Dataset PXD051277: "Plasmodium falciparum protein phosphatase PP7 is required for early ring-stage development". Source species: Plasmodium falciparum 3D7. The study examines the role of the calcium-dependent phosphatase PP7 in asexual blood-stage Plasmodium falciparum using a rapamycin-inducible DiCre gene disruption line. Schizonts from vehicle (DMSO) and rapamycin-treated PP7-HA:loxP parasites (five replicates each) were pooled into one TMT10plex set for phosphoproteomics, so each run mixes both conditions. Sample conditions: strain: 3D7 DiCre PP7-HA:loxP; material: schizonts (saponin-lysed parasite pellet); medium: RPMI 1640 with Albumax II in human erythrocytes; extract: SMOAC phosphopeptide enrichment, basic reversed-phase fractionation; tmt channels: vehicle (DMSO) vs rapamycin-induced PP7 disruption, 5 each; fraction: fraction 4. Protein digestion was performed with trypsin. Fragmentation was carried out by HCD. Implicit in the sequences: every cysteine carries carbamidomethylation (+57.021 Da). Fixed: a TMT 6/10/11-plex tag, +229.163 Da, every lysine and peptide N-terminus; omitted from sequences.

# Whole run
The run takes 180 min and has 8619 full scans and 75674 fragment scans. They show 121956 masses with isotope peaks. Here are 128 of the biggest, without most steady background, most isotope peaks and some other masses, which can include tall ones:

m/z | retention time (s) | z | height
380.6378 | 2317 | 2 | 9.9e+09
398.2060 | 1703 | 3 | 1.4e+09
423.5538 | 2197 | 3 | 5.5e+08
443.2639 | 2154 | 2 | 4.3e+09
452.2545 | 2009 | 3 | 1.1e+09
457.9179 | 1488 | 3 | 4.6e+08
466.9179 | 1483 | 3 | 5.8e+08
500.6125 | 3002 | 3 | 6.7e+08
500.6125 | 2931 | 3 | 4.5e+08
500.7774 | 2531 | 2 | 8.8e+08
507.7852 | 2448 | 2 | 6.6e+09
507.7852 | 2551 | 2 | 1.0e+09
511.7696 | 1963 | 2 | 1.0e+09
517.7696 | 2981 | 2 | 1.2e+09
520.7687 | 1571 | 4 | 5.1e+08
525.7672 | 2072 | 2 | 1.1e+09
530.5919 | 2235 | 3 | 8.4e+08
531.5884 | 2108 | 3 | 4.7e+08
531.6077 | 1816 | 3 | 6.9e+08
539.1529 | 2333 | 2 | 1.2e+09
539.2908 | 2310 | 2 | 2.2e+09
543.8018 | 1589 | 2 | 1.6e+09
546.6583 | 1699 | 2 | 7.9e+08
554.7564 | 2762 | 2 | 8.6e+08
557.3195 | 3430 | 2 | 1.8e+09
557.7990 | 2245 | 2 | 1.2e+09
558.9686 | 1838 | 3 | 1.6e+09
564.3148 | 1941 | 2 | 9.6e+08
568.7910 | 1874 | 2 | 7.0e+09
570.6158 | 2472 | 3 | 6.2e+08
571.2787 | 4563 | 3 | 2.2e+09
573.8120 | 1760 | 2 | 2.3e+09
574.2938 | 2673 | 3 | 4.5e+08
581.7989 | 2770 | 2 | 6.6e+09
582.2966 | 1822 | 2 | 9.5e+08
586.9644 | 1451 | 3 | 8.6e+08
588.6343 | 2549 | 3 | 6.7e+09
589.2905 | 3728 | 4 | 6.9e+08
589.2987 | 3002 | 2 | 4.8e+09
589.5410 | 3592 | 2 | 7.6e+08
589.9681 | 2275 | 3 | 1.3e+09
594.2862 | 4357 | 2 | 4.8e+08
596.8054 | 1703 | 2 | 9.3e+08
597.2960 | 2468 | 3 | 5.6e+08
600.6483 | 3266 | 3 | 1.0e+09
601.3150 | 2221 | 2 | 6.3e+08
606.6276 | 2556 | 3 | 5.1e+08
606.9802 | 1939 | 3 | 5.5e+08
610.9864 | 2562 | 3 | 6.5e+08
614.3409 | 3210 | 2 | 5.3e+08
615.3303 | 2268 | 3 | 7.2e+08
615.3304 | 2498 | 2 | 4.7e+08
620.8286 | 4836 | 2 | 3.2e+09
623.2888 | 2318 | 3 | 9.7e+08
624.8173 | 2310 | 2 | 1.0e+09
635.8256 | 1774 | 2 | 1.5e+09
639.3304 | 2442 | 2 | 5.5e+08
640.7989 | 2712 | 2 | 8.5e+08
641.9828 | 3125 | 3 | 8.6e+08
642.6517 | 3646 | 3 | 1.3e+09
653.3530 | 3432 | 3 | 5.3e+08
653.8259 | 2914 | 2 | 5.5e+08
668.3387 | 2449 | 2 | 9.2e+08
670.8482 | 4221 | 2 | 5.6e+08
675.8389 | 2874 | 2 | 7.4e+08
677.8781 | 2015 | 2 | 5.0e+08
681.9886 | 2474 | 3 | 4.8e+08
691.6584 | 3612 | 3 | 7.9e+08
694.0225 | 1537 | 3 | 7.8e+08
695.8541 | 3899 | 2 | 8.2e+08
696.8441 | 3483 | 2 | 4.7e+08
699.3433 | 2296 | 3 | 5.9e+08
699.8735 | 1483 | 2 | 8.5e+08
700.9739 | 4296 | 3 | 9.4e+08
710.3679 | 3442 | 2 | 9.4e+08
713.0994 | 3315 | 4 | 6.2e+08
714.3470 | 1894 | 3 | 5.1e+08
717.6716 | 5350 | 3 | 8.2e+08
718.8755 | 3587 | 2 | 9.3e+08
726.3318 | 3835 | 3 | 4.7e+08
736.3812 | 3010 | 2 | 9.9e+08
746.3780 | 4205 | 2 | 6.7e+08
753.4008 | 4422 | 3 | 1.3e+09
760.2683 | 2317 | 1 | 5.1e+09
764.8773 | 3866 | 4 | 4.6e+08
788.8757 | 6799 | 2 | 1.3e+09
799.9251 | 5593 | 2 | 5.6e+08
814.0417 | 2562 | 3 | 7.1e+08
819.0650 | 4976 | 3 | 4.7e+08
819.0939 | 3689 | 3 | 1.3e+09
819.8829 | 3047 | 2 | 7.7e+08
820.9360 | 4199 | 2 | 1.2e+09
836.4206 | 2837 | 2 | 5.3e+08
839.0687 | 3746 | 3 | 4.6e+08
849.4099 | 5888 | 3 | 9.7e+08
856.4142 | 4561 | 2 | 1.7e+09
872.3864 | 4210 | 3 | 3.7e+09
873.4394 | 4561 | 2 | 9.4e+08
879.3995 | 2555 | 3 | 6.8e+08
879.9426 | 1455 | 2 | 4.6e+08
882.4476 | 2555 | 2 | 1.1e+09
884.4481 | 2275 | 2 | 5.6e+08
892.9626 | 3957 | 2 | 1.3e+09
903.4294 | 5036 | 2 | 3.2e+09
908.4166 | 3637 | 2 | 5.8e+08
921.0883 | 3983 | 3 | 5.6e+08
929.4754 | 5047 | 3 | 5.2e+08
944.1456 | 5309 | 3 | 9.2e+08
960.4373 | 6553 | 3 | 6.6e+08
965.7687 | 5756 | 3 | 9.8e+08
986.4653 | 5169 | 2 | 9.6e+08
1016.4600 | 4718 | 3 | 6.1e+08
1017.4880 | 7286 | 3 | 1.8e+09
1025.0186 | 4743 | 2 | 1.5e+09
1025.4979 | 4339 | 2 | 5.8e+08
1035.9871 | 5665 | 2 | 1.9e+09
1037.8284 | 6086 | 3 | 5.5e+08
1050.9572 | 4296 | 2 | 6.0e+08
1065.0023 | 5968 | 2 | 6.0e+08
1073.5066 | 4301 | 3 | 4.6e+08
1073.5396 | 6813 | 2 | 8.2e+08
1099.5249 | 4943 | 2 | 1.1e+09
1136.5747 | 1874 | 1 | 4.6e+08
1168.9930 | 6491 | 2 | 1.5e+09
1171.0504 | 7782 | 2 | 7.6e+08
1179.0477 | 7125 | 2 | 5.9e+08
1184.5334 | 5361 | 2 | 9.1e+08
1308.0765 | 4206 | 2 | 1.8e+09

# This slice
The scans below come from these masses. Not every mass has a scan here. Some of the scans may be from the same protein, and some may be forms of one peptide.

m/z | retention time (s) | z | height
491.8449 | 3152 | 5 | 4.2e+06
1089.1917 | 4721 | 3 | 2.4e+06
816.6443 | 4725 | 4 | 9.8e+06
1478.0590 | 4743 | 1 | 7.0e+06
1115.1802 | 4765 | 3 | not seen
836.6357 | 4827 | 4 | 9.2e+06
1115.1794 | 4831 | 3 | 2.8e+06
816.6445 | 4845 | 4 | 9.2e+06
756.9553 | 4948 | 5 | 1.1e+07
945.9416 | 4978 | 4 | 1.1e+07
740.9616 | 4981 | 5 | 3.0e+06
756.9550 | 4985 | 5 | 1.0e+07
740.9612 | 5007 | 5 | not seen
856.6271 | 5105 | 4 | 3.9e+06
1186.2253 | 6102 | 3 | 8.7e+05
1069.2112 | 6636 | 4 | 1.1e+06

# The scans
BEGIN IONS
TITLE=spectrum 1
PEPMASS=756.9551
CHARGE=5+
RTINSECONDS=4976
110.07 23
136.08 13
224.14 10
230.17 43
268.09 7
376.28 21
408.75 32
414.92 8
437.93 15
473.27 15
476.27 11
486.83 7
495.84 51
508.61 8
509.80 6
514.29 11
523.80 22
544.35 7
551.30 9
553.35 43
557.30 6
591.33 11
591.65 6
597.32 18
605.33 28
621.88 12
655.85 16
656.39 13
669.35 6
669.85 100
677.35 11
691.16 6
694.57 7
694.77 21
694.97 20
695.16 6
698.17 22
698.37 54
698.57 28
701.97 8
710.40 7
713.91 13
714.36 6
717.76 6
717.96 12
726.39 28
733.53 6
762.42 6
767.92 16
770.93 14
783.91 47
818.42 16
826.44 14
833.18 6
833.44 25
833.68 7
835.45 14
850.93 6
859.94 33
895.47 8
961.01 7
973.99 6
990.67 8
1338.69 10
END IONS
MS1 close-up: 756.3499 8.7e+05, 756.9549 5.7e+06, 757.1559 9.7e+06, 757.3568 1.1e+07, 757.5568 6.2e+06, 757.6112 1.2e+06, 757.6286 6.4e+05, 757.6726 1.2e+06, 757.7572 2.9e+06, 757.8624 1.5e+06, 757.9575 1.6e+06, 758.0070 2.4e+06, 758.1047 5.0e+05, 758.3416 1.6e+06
Annotated peaks:
ion	m/z
y1+ +K	376.28
y2+ +K	733.53
y5+ +GSL	990.67
y5++	495.84
y6++ +D	553.35
y7++ +H	621.88
y7+++	414.92
b3++ +NKD	408.75
b4++ +E	473.27
b5++ +T	523.80
b6++ +Y	605.33
b7+ +E	1338.69
b7++	669.85
b8++ +I	726.39
b9++ +D	783.91
y5-H2O++	486.83
y6-H2O++	544.35
y8-H3PO4++	656.39
y9-H3PO4++	713.91
y10-H3PO4++	770.93
y11-H3PO4++	835.45
b10-H3PO4++	818.42
immonium H	110.07
immonium Y	136.08
cleaved tag	230.17
Leading candidate: NKDETYEIDS(+79.97)T(+79.97)VENDS(+79.97)HDGSLKK - 98%
Source protein: Pre-mRNA-processing-splicing factor 8, putative (PF3D7_0405400, Q8I1X5)

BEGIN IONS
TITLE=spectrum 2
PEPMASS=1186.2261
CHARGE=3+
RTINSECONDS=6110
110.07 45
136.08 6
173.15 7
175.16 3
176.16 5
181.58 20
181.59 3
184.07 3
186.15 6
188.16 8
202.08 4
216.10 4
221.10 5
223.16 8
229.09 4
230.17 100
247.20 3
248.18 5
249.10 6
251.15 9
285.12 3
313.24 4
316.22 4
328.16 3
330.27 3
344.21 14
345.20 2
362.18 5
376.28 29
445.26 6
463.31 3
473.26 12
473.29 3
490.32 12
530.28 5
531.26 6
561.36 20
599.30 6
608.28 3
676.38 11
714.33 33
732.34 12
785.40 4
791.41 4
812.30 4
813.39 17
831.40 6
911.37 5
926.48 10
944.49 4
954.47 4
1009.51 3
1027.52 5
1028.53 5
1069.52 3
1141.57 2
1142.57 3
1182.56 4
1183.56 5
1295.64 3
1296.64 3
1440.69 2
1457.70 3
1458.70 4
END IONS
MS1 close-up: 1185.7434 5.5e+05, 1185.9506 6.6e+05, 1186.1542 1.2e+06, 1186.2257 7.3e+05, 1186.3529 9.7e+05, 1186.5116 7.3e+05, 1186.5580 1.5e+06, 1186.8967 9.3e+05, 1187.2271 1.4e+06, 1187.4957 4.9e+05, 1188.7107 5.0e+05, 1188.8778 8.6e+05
Annotated peaks:
ion	m/z
y1+ +K	376.28
y2+ +N	490.32
y3+ +A	561.36
y4+ +D	676.38
y5+ +D	791.41
y6+ +Y	954.47
y8+ +NN	1182.56
y9+ +I	1295.64
b1+ +N	344.21
b2+ +E	473.26
b3+ +G	530.28
b5+ +S(+79.97)D	812.30
b6+ +V	911.37
y2-NH3+	473.29
b4-H3PO4+	599.30
b5-H3PO4+	714.33
b6-H3PO4+	813.39
b7-H3PO4+	926.48
b8-H3PO4+	1027.52
b9-H3PO4+	1141.57
b12-H3PO4+	1457.70
a1+	316.22
a2+	445.26
NS-H2O internal	184.07
NS internal	202.08
TN internal	216.10
HL-CO internal	223.16
NN internal	229.09
HL internal	251.15
NNV internal	328.16
immonium H	110.07
immonium Y	136.08
cleaved tag	230.17
b8-H3PO4+ iso1	1028.53
b9-H3PO4+ iso1	1142.57
y8+ iso1	1183.56
y9+ iso1	1296.64
b12-H3PO4+ iso1	1458.70
Leading candidate: NEGS(+79.97)DVLTNSTQHLENNVINNYDDANK - 75%; NEGSDVLT(+79.97)NSTQHLENNVINNYDDANK - 10%; NEGSDVLTNS(+79.97)TQHLENNVINNYDDANK - 5%
Localization is not certain.
Source protein: Pre-mRNA-processing-splicing factor 8, putative (PF3D7_0405400, Q8I1X5)

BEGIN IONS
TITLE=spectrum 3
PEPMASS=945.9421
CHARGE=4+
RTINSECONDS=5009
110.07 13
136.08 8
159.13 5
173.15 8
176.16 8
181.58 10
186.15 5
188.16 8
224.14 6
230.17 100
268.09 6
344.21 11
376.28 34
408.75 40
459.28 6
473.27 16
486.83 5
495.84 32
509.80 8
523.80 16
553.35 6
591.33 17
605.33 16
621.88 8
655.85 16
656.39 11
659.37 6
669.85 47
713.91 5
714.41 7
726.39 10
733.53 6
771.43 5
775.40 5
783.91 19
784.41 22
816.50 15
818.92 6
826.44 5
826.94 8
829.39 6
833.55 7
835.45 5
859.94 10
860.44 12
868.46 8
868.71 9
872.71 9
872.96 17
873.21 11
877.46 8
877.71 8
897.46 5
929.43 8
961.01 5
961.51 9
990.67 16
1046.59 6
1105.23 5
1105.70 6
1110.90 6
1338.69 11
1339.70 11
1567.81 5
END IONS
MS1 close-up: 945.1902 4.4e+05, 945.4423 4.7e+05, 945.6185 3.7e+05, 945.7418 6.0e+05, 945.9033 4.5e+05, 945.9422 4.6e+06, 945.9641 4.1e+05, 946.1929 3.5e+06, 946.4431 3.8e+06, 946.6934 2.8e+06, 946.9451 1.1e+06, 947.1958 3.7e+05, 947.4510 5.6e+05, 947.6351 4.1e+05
Same neutral mass as scan 1, at another charge. Recurring here: scan 1's b8++, b9++, y1+, y2+, y5+, y5++, y6++ and y7++.
Annotated peaks:
ion	m/z
y1+ +K	376.28
y2+ +K	733.53
y5+ +GSL	990.67
y5++	495.84
y6+ +D	1105.70
y6++	553.35
y7++ +H	621.88
b1+ +N	344.21
b3+ +KD	816.50
b3++	408.75
b4++ +E	473.27
b5+ +T	1046.59
b5++	523.80
b6++ +Y	605.33
b7+ +E	1338.69
b7++	669.85
b8++ +I	726.39
b9++ +D	783.91
y5-H2O++	486.83
y8-H3PO4++	656.39
y9-H3PO4++	713.91
y11-H3PO4++	835.45
immonium H	110.07
immonium Y	136.08
cleaved tag	230.17
y9-H3PO4++ iso1	714.41
b9++ iso1	784.41
b7+ iso1	1339.70
Leading candidate: NKDETYEIDS(+79.97)T(+79.97)VENDS(+79.97)HDGSLKK - 95%
Source protein: Pre-mRNA-processing-splicing factor 8, putative (PF3D7_0405400, Q8I1X5)

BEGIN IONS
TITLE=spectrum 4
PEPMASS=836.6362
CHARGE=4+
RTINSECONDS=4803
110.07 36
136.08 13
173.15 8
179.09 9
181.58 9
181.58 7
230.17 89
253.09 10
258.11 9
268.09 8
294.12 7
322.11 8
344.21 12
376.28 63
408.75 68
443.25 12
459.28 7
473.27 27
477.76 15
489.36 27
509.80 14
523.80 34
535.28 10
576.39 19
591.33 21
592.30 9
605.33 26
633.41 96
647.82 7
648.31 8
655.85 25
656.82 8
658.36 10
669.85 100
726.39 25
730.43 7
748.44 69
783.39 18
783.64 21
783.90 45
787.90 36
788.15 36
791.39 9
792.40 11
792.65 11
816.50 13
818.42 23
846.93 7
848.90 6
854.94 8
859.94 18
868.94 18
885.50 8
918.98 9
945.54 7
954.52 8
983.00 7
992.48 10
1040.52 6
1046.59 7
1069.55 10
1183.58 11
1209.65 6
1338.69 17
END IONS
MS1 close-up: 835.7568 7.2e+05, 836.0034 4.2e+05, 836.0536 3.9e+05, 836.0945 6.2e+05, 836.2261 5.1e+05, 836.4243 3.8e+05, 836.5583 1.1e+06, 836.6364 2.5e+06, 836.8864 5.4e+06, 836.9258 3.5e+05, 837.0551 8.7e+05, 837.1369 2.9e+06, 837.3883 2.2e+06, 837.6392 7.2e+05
Compared with scan 1, this peptide measures about 437.22 Da lighter. Shared peaks include that scan's b4++, b5++, b6++, b7+, b7++, b8++, b9++ and y1+.
Annotated peaks:
ion	m/z
y1+ +K	376.28
y2+ +L	489.36
y3+ +S	576.39
y4+ +G	633.41
y5+ +D	748.44
y6+ +H	885.50
y6++	443.25
b1+ +N	344.21
b3+ +KD	816.50
b3++	408.75
b4+ +E	945.54
b4++	473.27
b5+ +T	1046.59
b5++	523.80
b6+ +Y	1209.65
b6++	605.33
b7+ +E	1338.69
b7++	669.85
b8++ +I	726.39
b9++ +D	783.90
y5-H2O+	730.43
y7-H3PO4+	954.52
y7-H3PO4++	477.76
y8-H3PO4+	1069.55
y8-H3PO4++	535.28
y9-H3PO4+	1183.58
y9-H3PO4++	592.30
y10-H3PO4++	656.82
b10-H3PO4++	818.42
b11-H3PO4++	868.94
b13-H3PO4++	983.00
HD internal	253.09
immonium H	110.07
immonium Y	136.08
cleaved tag	230.17
Leading candidate: NKDETYEIDS(+79.97)TVENDS(+79.97)HDGSLK - 90%; NKDETYEIDST(+79.97)VENDS(+79.97)HDGSLK - 5%
Localization is not certain.
Source protein: Pre-mRNA-processing-splicing factor 8, putative (PF3D7_0405400, Q8I1X5)

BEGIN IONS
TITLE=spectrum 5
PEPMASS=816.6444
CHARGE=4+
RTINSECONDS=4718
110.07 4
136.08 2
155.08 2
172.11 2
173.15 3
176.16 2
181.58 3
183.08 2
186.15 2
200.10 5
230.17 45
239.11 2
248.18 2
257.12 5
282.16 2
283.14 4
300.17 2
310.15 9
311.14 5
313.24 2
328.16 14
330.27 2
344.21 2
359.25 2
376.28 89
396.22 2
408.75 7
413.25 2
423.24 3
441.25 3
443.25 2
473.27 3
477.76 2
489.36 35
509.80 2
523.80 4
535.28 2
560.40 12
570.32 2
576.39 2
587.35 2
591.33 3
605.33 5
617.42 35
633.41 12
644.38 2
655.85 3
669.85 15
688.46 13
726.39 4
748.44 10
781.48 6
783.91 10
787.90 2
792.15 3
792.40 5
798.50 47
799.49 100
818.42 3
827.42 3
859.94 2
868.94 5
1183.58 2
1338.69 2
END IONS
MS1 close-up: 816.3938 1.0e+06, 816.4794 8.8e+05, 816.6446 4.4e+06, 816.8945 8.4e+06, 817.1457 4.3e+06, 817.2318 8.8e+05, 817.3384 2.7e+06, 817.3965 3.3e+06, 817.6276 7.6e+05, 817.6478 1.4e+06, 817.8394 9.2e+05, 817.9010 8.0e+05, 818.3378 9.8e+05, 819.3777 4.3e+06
Compared with scan 4, the neutral mass is about 79.97 Da lighter. Shared peaks include that scan's b8++, b9++, y1+, y2+, y3+, y4+, y5+ and y6++.
Annotated peaks:
ion	m/z
y1+ +K	376.28
y2+ +L	489.36
y3+ +S	576.39
y4+ +G	633.41
y5+ +D	748.44
y6++ +H	443.25
b1+ +N	344.21
b3++ +KD	408.75
b4++ +E	473.27
b5++ +T	523.80
b6++ +Y	605.33
b7+ +E	1338.69
b7++	669.85
b8++ +I	726.39
b9++ +D	783.91
b10++ +S	827.42
y1-NH3+	359.25
y7-H3PO4++	477.76
y8-H3PO4++	535.28
y9-H3PO4+	1183.58
b10-H2O++	818.42
b11-H2O++	868.94
precursor-H3PO4++++	792.15
immonium H	110.07
immonium Y	136.08
cleaved tag	230.17
precursor-H3PO4++++ iso1	792.40
Leading candidate: NKDETYEIDSTVENDS(+79.97)HDGSLK - 95%
Source protein: Pre-mRNA-processing-splicing factor 8, putative (PF3D7_0405400, Q8I1X5)

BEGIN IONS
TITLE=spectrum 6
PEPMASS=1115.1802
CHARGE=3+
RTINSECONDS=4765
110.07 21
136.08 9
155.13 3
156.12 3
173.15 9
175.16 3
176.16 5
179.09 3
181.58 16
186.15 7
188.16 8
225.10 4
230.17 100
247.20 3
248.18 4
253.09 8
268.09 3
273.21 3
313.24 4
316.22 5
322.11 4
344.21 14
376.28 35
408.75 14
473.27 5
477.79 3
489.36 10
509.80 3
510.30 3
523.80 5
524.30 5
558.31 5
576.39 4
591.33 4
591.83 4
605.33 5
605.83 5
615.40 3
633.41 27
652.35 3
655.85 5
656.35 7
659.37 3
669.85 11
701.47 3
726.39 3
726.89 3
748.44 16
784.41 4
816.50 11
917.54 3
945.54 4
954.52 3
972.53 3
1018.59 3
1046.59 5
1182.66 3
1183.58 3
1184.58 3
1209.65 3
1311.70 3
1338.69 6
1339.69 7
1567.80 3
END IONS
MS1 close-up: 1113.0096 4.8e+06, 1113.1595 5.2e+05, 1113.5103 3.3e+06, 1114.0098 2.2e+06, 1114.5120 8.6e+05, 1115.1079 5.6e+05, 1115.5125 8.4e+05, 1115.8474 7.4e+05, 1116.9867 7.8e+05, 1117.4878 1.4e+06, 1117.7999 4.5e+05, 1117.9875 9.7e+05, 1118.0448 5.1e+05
The same neutral mass as scan 4, in a different charge state. A modification may sit on another residue here, which would move the fragments between the two sites. Shared peaks include that scan's b7+, b7++, b8++, y1+, y2+, y3+, y4+ and y5+.
Annotated peaks:
ion	m/z
y1+ +K	376.28
y2+ +L	489.36
y3+ +S	576.39
y4+ +G	633.41
y5+ +D	748.44
y7+ +SH	972.53
b1+ +N	344.21
b2+ +K	701.47
b3+ +D	816.50
b3++	408.75
b4+ +E	945.54
b4++	473.27
b5+ +T	1046.59
b5++	523.80
b6+ +Y	1209.65
b6++	605.33
b7+ +E	1338.69
b7++	669.85
b8++ +I	726.39
y4-H2O+	615.40
y7-H2O+	954.52
y9-NH3+	1184.58
a1+	316.22
a4+	917.54
a5+	1018.59
SH internal	225.10
HD internal	253.09
immonium H	110.07
immonium Y	136.08
cleaved tag	230.17
b5++ iso1	524.30
b6++ iso1	605.83
b8++ iso1	726.89
b7+ iso1	1339.69
Leading candidate: NKDETYEIDS(+79.97)T(+79.97)VENDSHDGSLK - 75%; NKDETYEIDS(+79.97)TVENDS(+79.97)HDGSLK - 20%; NKDETYEIDST(+79.97)VENDS(+79.97)HDGSLK - 5%
Localization is not certain.
Source protein: Pre-mRNA-processing-splicing factor 8, putative (PF3D7_0405400, Q8I1X5)

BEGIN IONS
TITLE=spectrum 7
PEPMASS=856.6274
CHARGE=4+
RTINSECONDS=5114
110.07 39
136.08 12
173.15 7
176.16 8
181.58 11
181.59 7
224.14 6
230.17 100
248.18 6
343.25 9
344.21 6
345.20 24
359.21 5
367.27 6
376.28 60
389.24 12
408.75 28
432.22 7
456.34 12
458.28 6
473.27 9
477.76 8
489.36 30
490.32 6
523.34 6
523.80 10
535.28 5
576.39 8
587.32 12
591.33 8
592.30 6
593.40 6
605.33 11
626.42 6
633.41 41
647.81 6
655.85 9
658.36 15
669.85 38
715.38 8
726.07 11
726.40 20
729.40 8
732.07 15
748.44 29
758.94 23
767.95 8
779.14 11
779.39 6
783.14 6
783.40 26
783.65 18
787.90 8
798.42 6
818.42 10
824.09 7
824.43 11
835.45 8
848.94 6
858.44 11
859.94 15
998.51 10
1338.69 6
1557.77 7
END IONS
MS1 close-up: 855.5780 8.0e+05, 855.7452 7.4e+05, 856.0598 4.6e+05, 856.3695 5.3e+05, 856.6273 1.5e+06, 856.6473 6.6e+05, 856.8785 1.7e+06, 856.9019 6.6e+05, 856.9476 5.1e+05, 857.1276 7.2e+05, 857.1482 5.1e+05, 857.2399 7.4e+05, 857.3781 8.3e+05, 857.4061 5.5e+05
Against scan 4, this peptide measures about 79.96 Da heavier. The peaks in common include scan 4's b7+, b7++, b8++, y1+, y2+, y3+, y4+ and y5+.
Annotated peaks:
ion	m/z
y1+ +K	376.28
y2+ +L	489.36
y3+ +S	576.39
y4+ +G	633.41
y5+ +D	748.44
b1+ +N	344.21
b3++ +KD	408.75
b4++ +E	473.27
b5++ +T	523.80
b6++ +Y	605.33
b7+ +E	1338.69
b7++	669.85
b8++ +I	726.40
y7-H3PO4++	477.76
y8-H3PO4++	535.28
y9-H3PO4++	592.30
b10-H3PO4++	818.42
immonium H	110.07
immonium Y	136.08
cleaved tag	230.17
Leading candidate: NKDETYEIDS(+79.97)T(+79.97)VENDS(+79.97)HDGSLK - 95%
Source protein: Pre-mRNA-processing-splicing factor 8, putative (PF3D7_0405400, Q8I1X5)

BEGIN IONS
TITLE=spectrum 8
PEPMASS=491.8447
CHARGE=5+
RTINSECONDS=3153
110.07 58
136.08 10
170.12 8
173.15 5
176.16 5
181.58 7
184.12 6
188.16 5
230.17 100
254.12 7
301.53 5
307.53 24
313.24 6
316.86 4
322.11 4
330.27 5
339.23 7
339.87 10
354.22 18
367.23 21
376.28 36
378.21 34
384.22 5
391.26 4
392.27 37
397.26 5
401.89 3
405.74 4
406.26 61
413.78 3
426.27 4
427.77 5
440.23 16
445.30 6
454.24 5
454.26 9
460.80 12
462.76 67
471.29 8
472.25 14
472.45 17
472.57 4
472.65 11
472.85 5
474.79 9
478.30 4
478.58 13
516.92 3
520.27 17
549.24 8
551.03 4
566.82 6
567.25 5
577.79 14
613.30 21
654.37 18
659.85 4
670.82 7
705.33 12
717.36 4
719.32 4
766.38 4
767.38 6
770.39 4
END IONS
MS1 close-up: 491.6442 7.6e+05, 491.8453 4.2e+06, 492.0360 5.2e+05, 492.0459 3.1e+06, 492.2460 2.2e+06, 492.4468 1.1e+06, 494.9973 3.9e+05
Annotated peaks:
ion	m/z
y1+ +K	376.28
y3+ +YD	654.37
y4++ +R	405.74
y5++ +N	462.76
y6++ +D	520.27
y7++ +D	577.79
y8++ +A	613.30
y9++ +D	670.82
b1+ +H	367.23
b1++	184.12
b2+ +S	454.26
b3++ +K	406.26
b4++ +H	474.79
b4+++	316.86
y5-NH3++	454.24
y10-H3PO4++	705.33
b3-H2O++	397.26
b6-H3PO4++	566.82
b8-H3PO4++	659.85
b9-H3PO4++	717.36
a1+	339.23
a2+	426.27
precursor-H3PO4^5	472.25
SK internal	445.30
DNRY internal	549.24
immonium H	110.07
immonium Y	136.08
cleaved tag	230.17
precursor-H3PO4^5 iso1	472.45
precursor-H3PO4^5 iso2	472.65
precursor-H3PO4^5 iso3	472.85
Leading candidate: HSKHS(+79.97)DADDNRYDK - 98%
Source protein: Pre-mRNA-processing-splicing factor 8, putative (PF3D7_0405400, Q8I1X5)

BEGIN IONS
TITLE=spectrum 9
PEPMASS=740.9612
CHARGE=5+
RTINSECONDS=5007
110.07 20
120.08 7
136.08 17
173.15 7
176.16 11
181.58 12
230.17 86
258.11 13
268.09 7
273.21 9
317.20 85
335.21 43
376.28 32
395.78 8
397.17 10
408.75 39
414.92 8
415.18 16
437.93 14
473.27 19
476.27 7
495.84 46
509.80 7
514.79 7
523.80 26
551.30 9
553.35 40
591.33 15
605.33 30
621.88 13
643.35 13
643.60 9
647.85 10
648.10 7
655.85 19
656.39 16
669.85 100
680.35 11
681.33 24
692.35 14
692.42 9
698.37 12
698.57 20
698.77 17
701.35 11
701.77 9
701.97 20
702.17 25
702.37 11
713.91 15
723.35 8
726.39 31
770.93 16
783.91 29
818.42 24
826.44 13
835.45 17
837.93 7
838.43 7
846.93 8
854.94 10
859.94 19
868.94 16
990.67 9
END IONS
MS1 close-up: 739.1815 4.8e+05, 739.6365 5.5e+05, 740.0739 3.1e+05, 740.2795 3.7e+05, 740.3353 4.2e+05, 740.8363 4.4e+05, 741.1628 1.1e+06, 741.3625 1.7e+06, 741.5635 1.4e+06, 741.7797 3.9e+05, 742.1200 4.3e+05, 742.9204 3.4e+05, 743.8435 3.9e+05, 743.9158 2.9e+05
Relative to scan 1, the neutral mass is about 79.97 Da lighter. Recurring here: scan 1's b8++, b9++, y1+, y5+, y5++, y6++, y7++ and y7+++.
Annotated peaks:
ion	m/z
y1+ +K	376.28
y5+	990.67
y5++	495.84
y6++ +D	553.35
y7++ +H	621.88
y7+++	414.92
b3++ +NKD	408.75
b4++ +E	473.27
b5++ +T	523.80
b6++ +Y	605.33
b7++ +E	669.85
b8++ +I	726.39
b9++ +D	783.91
y8-H3PO4++	656.39
y9-H3PO4++	713.91
y10-H3PO4++	770.93
y11-H3PO4++	835.45
b5-H2O++	514.79
b10-H3PO4++	818.42
b11-H3PO4++	868.94
immonium H	110.07
immonium Y	136.08
cleaved tag	230.17
Leading candidate: NKDETYEIDS(+79.97)TVENDS(+79.97)HDGSLKK - 90%; NKDETYEIDST(+79.97)VENDS(+79.97)HDGSLKK - 10%
Localization is not certain.
Source protein: Pre-mRNA-processing-splicing factor 8, putative (PF3D7_0405400, Q8I1X5)

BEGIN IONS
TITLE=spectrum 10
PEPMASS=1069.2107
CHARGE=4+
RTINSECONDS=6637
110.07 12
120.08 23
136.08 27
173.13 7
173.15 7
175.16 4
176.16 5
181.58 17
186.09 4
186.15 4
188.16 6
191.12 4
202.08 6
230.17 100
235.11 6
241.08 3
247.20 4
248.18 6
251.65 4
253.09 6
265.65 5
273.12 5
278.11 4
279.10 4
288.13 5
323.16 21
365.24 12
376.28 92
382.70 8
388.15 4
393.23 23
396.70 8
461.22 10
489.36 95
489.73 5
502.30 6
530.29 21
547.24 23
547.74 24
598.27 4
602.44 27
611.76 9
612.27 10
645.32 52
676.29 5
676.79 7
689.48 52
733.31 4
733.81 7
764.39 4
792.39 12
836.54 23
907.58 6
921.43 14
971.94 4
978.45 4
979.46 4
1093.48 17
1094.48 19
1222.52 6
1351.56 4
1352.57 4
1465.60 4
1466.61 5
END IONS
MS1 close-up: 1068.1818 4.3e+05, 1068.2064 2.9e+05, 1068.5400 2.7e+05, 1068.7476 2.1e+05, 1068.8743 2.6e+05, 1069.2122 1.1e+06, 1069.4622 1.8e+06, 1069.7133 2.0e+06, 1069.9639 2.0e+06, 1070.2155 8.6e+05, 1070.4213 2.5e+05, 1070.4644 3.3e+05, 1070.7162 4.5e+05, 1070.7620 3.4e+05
Annotated peaks:
ion	m/z
y1+ +K	376.28
y2+ +I	489.36
y3+ +I	602.44
y4+ +S	689.48
y5+ +F	836.54
y6+ +A	907.58
b1+ +Y	393.23
b2+ +H	530.29
b2++	265.65
b3+ +D	645.32
b3++	323.16
b4+ +F	792.39
b4++	396.70
b5+ +E	921.43
b5++	461.22
b6+ +G	978.45
b6++	489.73
b7+ +D	1093.48
b7++	547.24
b8+ +E	1222.52
b8++	611.76
b9+ +E	1351.56
b9++	676.29
b10+ +N	1465.60
b10++	733.31
a1+	365.24
a2+	502.30
a4+	764.39
NA internal	186.09
SN internal	202.08
FS internal	235.11
HD internal	253.09
SNA internal	273.12
NY internal	278.11
YD internal	279.10
DSNA internal	388.15
immonium H	110.07
immonium F	120.08
immonium Y	136.08
cleaved tag	230.17
b7++ iso1	547.74
b8++ iso1	612.27
b9++ iso1	676.79
b10++ iso1	733.81
b6+ iso1	979.46
b7+ iso1	1094.48
b9+ iso1	1352.57
b10+ iso1	1466.61
Leading candidate: YHDFEGDEENYNTSERDENS(+79.97)M(+15.99)YDSNAFSIIK - 30%; YHDFEGDEENYNTS(+79.97)ERDENSM(+15.99)YDSNAFSIIK - 25%; YHDFEGDEENYNTSERDENSM(+15.99)YDS(+79.97)NAFSIIK - 20%; YHDFEGDEENYNT(+79.97)SERDENSM(+15.99)YDSNAFSIIK - 15%
Localization is not certain.
Source protein: Pre-mRNA-processing-splicing factor 8, putative (PF3D7_0405400, Q8I1X5)

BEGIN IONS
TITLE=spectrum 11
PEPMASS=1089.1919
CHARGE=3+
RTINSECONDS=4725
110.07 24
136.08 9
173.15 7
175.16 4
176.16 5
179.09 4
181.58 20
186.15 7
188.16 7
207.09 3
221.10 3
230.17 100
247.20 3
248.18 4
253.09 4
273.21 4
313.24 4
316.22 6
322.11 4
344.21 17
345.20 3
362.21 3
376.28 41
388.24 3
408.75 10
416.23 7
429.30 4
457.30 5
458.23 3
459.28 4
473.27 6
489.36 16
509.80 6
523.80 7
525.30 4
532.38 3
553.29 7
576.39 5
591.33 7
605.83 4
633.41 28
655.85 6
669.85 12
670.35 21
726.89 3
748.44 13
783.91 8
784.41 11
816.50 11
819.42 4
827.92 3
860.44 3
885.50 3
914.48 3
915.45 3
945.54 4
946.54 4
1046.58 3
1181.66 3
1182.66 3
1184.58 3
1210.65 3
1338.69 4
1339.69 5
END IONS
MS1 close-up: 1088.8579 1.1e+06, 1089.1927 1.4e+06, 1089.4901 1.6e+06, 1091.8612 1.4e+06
Annotated peaks:
ion	m/z
y1+ +K	376.28
y2+ +L	489.36
y3+ +S	576.39
y4+ +G	633.41
y5+ +D	748.44
y6+ +H	885.50
b1+ +N	344.21
b3+ +KD	816.50
b3++	408.75
b4+ +E	945.54
b4++	473.27
b5+ +T	1046.58
b5++	523.80
b7+ +YE	1338.69
b7++	669.85
b9++ +ID	783.91
y9-NH3+	1184.58
a1+	316.22
HD internal	253.09
immonium H	110.07
immonium Y	136.08
cleaved tag	230.17
b7++ iso1	670.35
b9++ iso1	784.41
b4+ iso1	946.54
b7+ iso1	1339.69
Leading candidate: NKDETYEIDS(+79.97)TVENDSHDGSLK selected as M+2 - 45%; NKDETYEIDST(+79.97)VENDSHDGSLK selected as M+2 - 25%; NKDETYEIDSTVENDS(+79.97)HDGSLK selected as M+2 - 25%
Localization is not certain.
Source protein: Pre-mRNA-processing-splicing factor 8, putative (PF3D7_0405400, Q8I1X5)

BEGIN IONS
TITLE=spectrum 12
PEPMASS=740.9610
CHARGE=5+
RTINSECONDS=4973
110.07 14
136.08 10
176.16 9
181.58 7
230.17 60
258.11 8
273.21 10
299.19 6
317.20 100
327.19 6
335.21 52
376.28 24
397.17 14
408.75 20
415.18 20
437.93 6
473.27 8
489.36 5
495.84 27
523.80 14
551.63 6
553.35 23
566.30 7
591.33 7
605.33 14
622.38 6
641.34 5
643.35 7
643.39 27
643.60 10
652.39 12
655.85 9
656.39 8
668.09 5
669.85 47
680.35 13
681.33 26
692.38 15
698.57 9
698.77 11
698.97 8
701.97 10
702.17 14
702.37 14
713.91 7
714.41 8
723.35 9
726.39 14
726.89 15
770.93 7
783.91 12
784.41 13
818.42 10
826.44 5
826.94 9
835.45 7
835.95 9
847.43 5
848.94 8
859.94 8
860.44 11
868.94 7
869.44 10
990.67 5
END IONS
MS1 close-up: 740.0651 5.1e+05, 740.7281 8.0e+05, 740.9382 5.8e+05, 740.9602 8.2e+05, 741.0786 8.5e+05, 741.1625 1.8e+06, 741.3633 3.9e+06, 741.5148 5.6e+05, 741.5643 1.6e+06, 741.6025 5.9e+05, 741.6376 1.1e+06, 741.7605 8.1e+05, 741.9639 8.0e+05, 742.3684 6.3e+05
Same precursor as scan 9. Recurring here: that scan's b6++, b7++, b8++, b9++, y1+, y5+, y5++ and y6++.
Annotated peaks:
ion	m/z
y1+ +K	376.28
y5+	990.67
y5++	495.84
y6++ +D	553.35
b3++ +NKD	408.75
b4++ +E	473.27
b5++ +T	523.80
b6++ +Y	605.33
b7++ +E	669.85
b8++ +I	726.39
b9++ +D	783.91
y8-H3PO4++	656.39
y9-H3PO4++	713.91
y10-H3PO4++	770.93
y11-H3PO4++	835.45
b10-H3PO4++	818.42
b11-H3PO4++	868.94
immonium H	110.07
immonium Y	136.08
cleaved tag	230.17
y9-H3PO4++ iso1	714.41
b8++ iso1	726.89
b9++ iso1	784.41
y11-H3PO4++ iso1	835.95
b11-H3PO4++ iso1	869.44
Leading candidate: NKDETYEIDS(+79.97)TVENDS(+79.97)HDGSLKK - 85%; NKDETYEIDST(+79.97)VENDS(+79.97)HDGSLKK - 10%
Localization is not certain.
Source protein: Pre-mRNA-processing-splicing factor 8, putative (PF3D7_0405400, Q8I1X5)

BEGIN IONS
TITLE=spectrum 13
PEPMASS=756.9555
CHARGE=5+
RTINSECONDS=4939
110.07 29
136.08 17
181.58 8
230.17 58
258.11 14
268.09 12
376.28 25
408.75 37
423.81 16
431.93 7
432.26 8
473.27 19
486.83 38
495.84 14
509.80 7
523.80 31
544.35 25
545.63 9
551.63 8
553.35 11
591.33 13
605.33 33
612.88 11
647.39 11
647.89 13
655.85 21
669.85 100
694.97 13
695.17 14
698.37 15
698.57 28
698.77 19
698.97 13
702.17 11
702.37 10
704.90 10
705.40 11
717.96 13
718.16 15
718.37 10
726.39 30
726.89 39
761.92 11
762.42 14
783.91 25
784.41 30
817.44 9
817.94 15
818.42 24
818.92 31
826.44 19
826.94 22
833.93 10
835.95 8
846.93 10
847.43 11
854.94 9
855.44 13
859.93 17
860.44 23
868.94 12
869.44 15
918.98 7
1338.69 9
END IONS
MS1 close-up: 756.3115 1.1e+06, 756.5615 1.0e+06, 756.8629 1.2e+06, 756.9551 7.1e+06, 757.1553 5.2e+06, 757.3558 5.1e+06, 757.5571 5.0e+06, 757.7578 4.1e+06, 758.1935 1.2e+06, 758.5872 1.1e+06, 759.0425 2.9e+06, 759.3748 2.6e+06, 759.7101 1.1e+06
The same neutral mass as scan 3, at another charge. A modification may sit on another residue here, which would move the fragments between the two sites. Shared peaks include scan 3's b4++, b5++, b6++, b7+, b7++, b8++, b9++ and y1+.
Annotated peaks:
ion	m/z
y1+ +K	376.28
y3++ +LK	423.81
b3++ +NKD	408.75
b4++ +E	473.27
b5++ +T	523.80
b6++ +Y	605.33
b7+ +E	1338.69
b7++	669.85
b8++ +I	726.39
b9++ +D	783.91
y5-H3PO4++	486.83
y6-H3PO4++	544.35
y7-H3PO4++	612.88
b10-H3PO4++	818.42
b11-H3PO4++	868.94
immonium H	110.07
immonium Y	136.08
cleaved tag	230.17
b8++ iso1	726.89
b9++ iso1	784.41
b10-H3PO4++ iso1	818.92
b11-H3PO4++ iso1	869.44
Leading candidate: NKDETYEIDS(+79.97)TVENDS(+79.97)HDGS(+79.97)LKK - 75%; NKDETYEIDST(+79.97)VENDS(+79.97)HDGS(+79.97)LKK - 15%
Localization is not certain.
Source protein: Pre-mRNA-processing-splicing factor 8, putative (PF3D7_0405400, Q8I1X5)

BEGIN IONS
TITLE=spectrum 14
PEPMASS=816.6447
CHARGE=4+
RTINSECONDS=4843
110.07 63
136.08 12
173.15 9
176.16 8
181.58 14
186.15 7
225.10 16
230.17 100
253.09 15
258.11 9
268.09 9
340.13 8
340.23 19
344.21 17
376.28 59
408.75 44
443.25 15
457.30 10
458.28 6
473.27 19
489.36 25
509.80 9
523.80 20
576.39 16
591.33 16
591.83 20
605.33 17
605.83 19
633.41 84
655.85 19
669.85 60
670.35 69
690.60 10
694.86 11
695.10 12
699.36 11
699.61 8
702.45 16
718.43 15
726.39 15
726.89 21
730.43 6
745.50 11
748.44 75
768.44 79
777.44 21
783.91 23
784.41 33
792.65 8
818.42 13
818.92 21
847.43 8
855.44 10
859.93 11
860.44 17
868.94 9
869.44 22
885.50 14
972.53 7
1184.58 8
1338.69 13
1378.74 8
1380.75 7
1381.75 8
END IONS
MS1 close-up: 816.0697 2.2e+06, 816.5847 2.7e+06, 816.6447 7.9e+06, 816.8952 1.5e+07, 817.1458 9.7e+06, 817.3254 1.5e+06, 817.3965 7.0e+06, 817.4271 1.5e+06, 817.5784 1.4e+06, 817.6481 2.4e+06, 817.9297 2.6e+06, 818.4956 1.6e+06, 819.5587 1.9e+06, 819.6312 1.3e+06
The same precursor as scan 5, but 2 min later. A modification may sit on another residue here, which would move the fragments between the two sites. The peaks in common include scan 5's b8++, b9++, y1+, y2+, y3+, y4+, y5+ and y6++.
Annotated peaks:
ion	m/z
y1+ +K	376.28
y2+ +L	489.36
y3+ +S	576.39
y4+ +G	633.41
y5+ +D	748.44
y6+ +H	885.50
y6++	443.25
y7+ +S	972.53
b1+ +N	344.21
b3++ +KD	408.75
b4++ +E	473.27
b5++ +T	523.80
b6++ +Y	605.33
b7+ +E	1338.69
b7++	669.85
b8++ +I	726.39
b9++ +D	783.91
y5-H2O+	730.43
y9-NH3+	1184.58
b10-H3PO4++	818.42
b11-H3PO4++	868.94
SH internal	225.10
HD internal	253.09
DSH internal	340.13
immonium H	110.07
immonium Y	136.08
cleaved tag	230.17
b6++ iso1	605.83
b7++ iso1	670.35
b8++ iso1	726.89
b9++ iso1	784.41
b10-H3PO4++ iso1	818.92
Leading candidate: NKDETYEIDS(+79.97)TVENDSHDGSLK - 90%; NKDETYEIDST(+79.97)VENDSHDGSLK - 5%
Localization is not certain.
Source protein: Pre-mRNA-processing-splicing factor 8, putative (PF3D7_0405400, Q8I1X5)

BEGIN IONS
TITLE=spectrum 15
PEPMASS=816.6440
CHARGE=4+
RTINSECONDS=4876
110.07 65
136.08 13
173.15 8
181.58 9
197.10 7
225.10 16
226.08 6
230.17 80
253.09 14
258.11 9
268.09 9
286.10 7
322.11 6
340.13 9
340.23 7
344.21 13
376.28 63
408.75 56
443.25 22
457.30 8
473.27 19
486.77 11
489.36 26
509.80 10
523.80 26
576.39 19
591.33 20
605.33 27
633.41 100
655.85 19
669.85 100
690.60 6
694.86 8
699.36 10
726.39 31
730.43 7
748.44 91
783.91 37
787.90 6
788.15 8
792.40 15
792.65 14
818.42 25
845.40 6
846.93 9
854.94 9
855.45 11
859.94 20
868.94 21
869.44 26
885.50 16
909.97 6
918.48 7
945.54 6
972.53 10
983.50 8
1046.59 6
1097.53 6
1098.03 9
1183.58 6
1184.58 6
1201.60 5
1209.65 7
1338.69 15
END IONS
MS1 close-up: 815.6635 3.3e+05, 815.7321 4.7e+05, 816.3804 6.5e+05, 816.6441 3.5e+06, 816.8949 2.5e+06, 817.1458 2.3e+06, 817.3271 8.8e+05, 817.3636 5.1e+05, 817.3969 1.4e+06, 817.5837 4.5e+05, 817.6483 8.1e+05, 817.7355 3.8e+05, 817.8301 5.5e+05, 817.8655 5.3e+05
The same precursor as scan 5, but 3 min later. A modification may sit on another residue here, which would move the fragments between the two sites. The peaks in common include that scan's b8++, b9++, y1+, y2+, y3+, y4+, y5+ and y6++.
Annotated peaks:
ion	m/z
y1+ +K	376.28
y2+ +L	489.36
y3+ +S	576.39
y4+ +G	633.41
y5+ +D	748.44
y6+ +H	885.50
y6++	443.25
y7+ +S	972.53
y7++	486.77
y9+ +ND	1201.60
b1+ +N	344.21
b3++ +KD	408.75
b4+ +E	945.54
b4++	473.27
b5+ +T	1046.59
b5++	523.80
b6+ +Y	1209.65
b6++	605.33
b7+ +E	1338.69
b7++	669.85
b8++ +I	726.39
b9++ +D	783.91
y5-H2O+	730.43
y9-NH3+	1184.58
b10-H3PO4++	818.42
b11-H3PO4++	868.94
b12-H3PO4++	918.48
b15-H3PO4++	1097.53
SH-CO internal	197.10
SH internal	225.10
HD internal	253.09
DSH-H2O internal	322.11
DSH internal	340.13
immonium H	110.07
immonium Y	136.08
cleaved tag	230.17
b11-H3PO4++ iso1	869.44
b15-H3PO4++ iso1	1098.03
Leading candidate: NKDETYEIDS(+79.97)TVENDSHDGSLK - 85%; NKDETYEIDST(+79.97)VENDSHDGSLK - 10%
Localization is not certain.
Source protein: Pre-mRNA-processing-splicing factor 8, putative (PF3D7_0405400, Q8I1X5)

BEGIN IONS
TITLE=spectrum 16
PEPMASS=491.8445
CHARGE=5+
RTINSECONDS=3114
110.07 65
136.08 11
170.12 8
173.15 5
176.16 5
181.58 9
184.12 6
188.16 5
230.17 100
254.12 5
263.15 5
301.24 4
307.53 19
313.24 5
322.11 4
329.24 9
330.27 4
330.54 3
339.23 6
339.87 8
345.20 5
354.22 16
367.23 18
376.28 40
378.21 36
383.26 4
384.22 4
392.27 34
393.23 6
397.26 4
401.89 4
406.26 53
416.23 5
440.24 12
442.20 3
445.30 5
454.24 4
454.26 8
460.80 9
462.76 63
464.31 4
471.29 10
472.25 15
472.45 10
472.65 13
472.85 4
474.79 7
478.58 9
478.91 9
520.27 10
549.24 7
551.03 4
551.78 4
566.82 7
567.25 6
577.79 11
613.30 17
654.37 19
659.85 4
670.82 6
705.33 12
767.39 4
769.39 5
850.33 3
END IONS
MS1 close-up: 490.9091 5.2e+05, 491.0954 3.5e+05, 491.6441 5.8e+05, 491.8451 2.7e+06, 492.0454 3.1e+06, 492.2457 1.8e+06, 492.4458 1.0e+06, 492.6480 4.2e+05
Same precursor as scan 8. Shared peaks include that scan's b4++, y1+, y3+, y5++, y6++, y7++, y8++ and y9++.
Annotated peaks:
ion	m/z
y1+ +K	376.28
y3+ +YD	654.37
y5++ +NR	462.76
y6++ +D	520.27
y7++ +D	577.79
y8++ +A	613.30
y9++ +D	670.82
b1+ +H	367.23
b1++	184.12
b2+ +S	454.26
b3++ +K	406.26
b4++ +H	474.79
y5-NH3++	454.24
y10-H3PO4++	705.33
b3-H2O++	397.26
b6-H3PO4++	566.82
b8-H3PO4++	659.85
a1+	339.23
precursor-H3PO4^5	472.25
SK internal	445.30
DNRY internal	549.24
immonium H	110.07
immonium Y	136.08
cleaved tag	230.17
precursor-H3PO4^5 iso1	472.45
precursor-H3PO4^5 iso2	472.65
precursor-H3PO4^5 iso3	472.85
Leading candidate: HSKHS(+79.97)DADDNRYDK - 99%
Source protein: Pre-mRNA-processing-splicing factor 8, putative (PF3D7_0405400, Q8I1X5)

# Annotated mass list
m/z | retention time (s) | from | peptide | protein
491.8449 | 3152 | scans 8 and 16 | HSKHS(+79.97)DADDNRYDK | Pre-mRNA-processing-splicing factor 8, putative (Q8I1X5)
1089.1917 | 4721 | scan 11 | NKDETYEIDS(+79.97)TVENDSHDGSLK selected as M+2 (site uncertain) | Pre-mRNA-processing-splicing factor 8, putative (Q8I1X5)
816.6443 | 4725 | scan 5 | NKDETYEIDSTVENDS(+79.97)HDGSLK | Pre-mRNA-processing-splicing factor 8, putative (Q8I1X5)
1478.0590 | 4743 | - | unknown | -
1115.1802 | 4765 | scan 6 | NKDETYEIDS(+79.97)T(+79.97)VENDSHDGSLK (site uncertain) | Pre-mRNA-processing-splicing factor 8, putative (Q8I1X5)
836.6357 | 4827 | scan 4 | NKDETYEIDS(+79.97)TVENDS(+79.97)HDGSLK (site uncertain) | Pre-mRNA-processing-splicing factor 8, putative (Q8I1X5)
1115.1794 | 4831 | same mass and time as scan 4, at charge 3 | NKDETYEIDS(+79.97)TVENDS(+79.97)HDGSLK (site uncertain) | Pre-mRNA-processing-splicing factor 8, putative (Q8I1X5)
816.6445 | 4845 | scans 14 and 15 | NKDETYEIDS(+79.97)TVENDSHDGSLK (site uncertain) | Pre-mRNA-processing-splicing factor 8, putative (Q8I1X5)
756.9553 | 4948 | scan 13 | NKDETYEIDS(+79.97)TVENDS(+79.97)HDGS(+79.97)LKK (site uncertain) | Pre-mRNA-processing-splicing factor 8, putative (Q8I1X5)
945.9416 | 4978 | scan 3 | NKDETYEIDS(+79.97)T(+79.97)VENDS(+79.97)HDGSLKK | Pre-mRNA-processing-splicing factor 8, putative (Q8I1X5)
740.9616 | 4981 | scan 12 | NKDETYEIDS(+79.97)TVENDS(+79.97)HDGSLKK (site uncertain) | Pre-mRNA-processing-splicing factor 8, putative (Q8I1X5)
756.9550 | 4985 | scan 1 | NKDETYEIDS(+79.97)T(+79.97)VENDS(+79.97)HDGSLKK | Pre-mRNA-processing-splicing factor 8, putative (Q8I1X5)
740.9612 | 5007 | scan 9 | NKDETYEIDS(+79.97)TVENDS(+79.97)HDGSLKK (site uncertain) | Pre-mRNA-processing-splicing factor 8, putative (Q8I1X5)
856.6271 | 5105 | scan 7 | NKDETYEIDS(+79.97)T(+79.97)VENDS(+79.97)HDGSLK | Pre-mRNA-processing-splicing factor 8, putative (Q8I1X5)
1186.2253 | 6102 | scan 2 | NEGS(+79.97)DVLTNSTQHLENNVINNYDDANK (site uncertain) | Pre-mRNA-processing-splicing factor 8, putative (Q8I1X5)
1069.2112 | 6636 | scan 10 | YHDFEGDEENYNTSERDENS(+79.97)M(+15.99)YDSNAFSIIK (site uncertain) | Pre-mRNA-processing-splicing factor 8, putative (Q8I1X5)

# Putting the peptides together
- Scans 1, 2, 3, 4, 5, 6, 7, 8, 9, 10, 11, 12, 13, 14, 15 and 16: 5 peptides of Pre-mRNA-processing-splicing factor 8, putative (PF3D7_0405400, Q8I1X5). These scans cover residues 16-42, 348-378, 759-772 and 842-864 of its 3136 residues.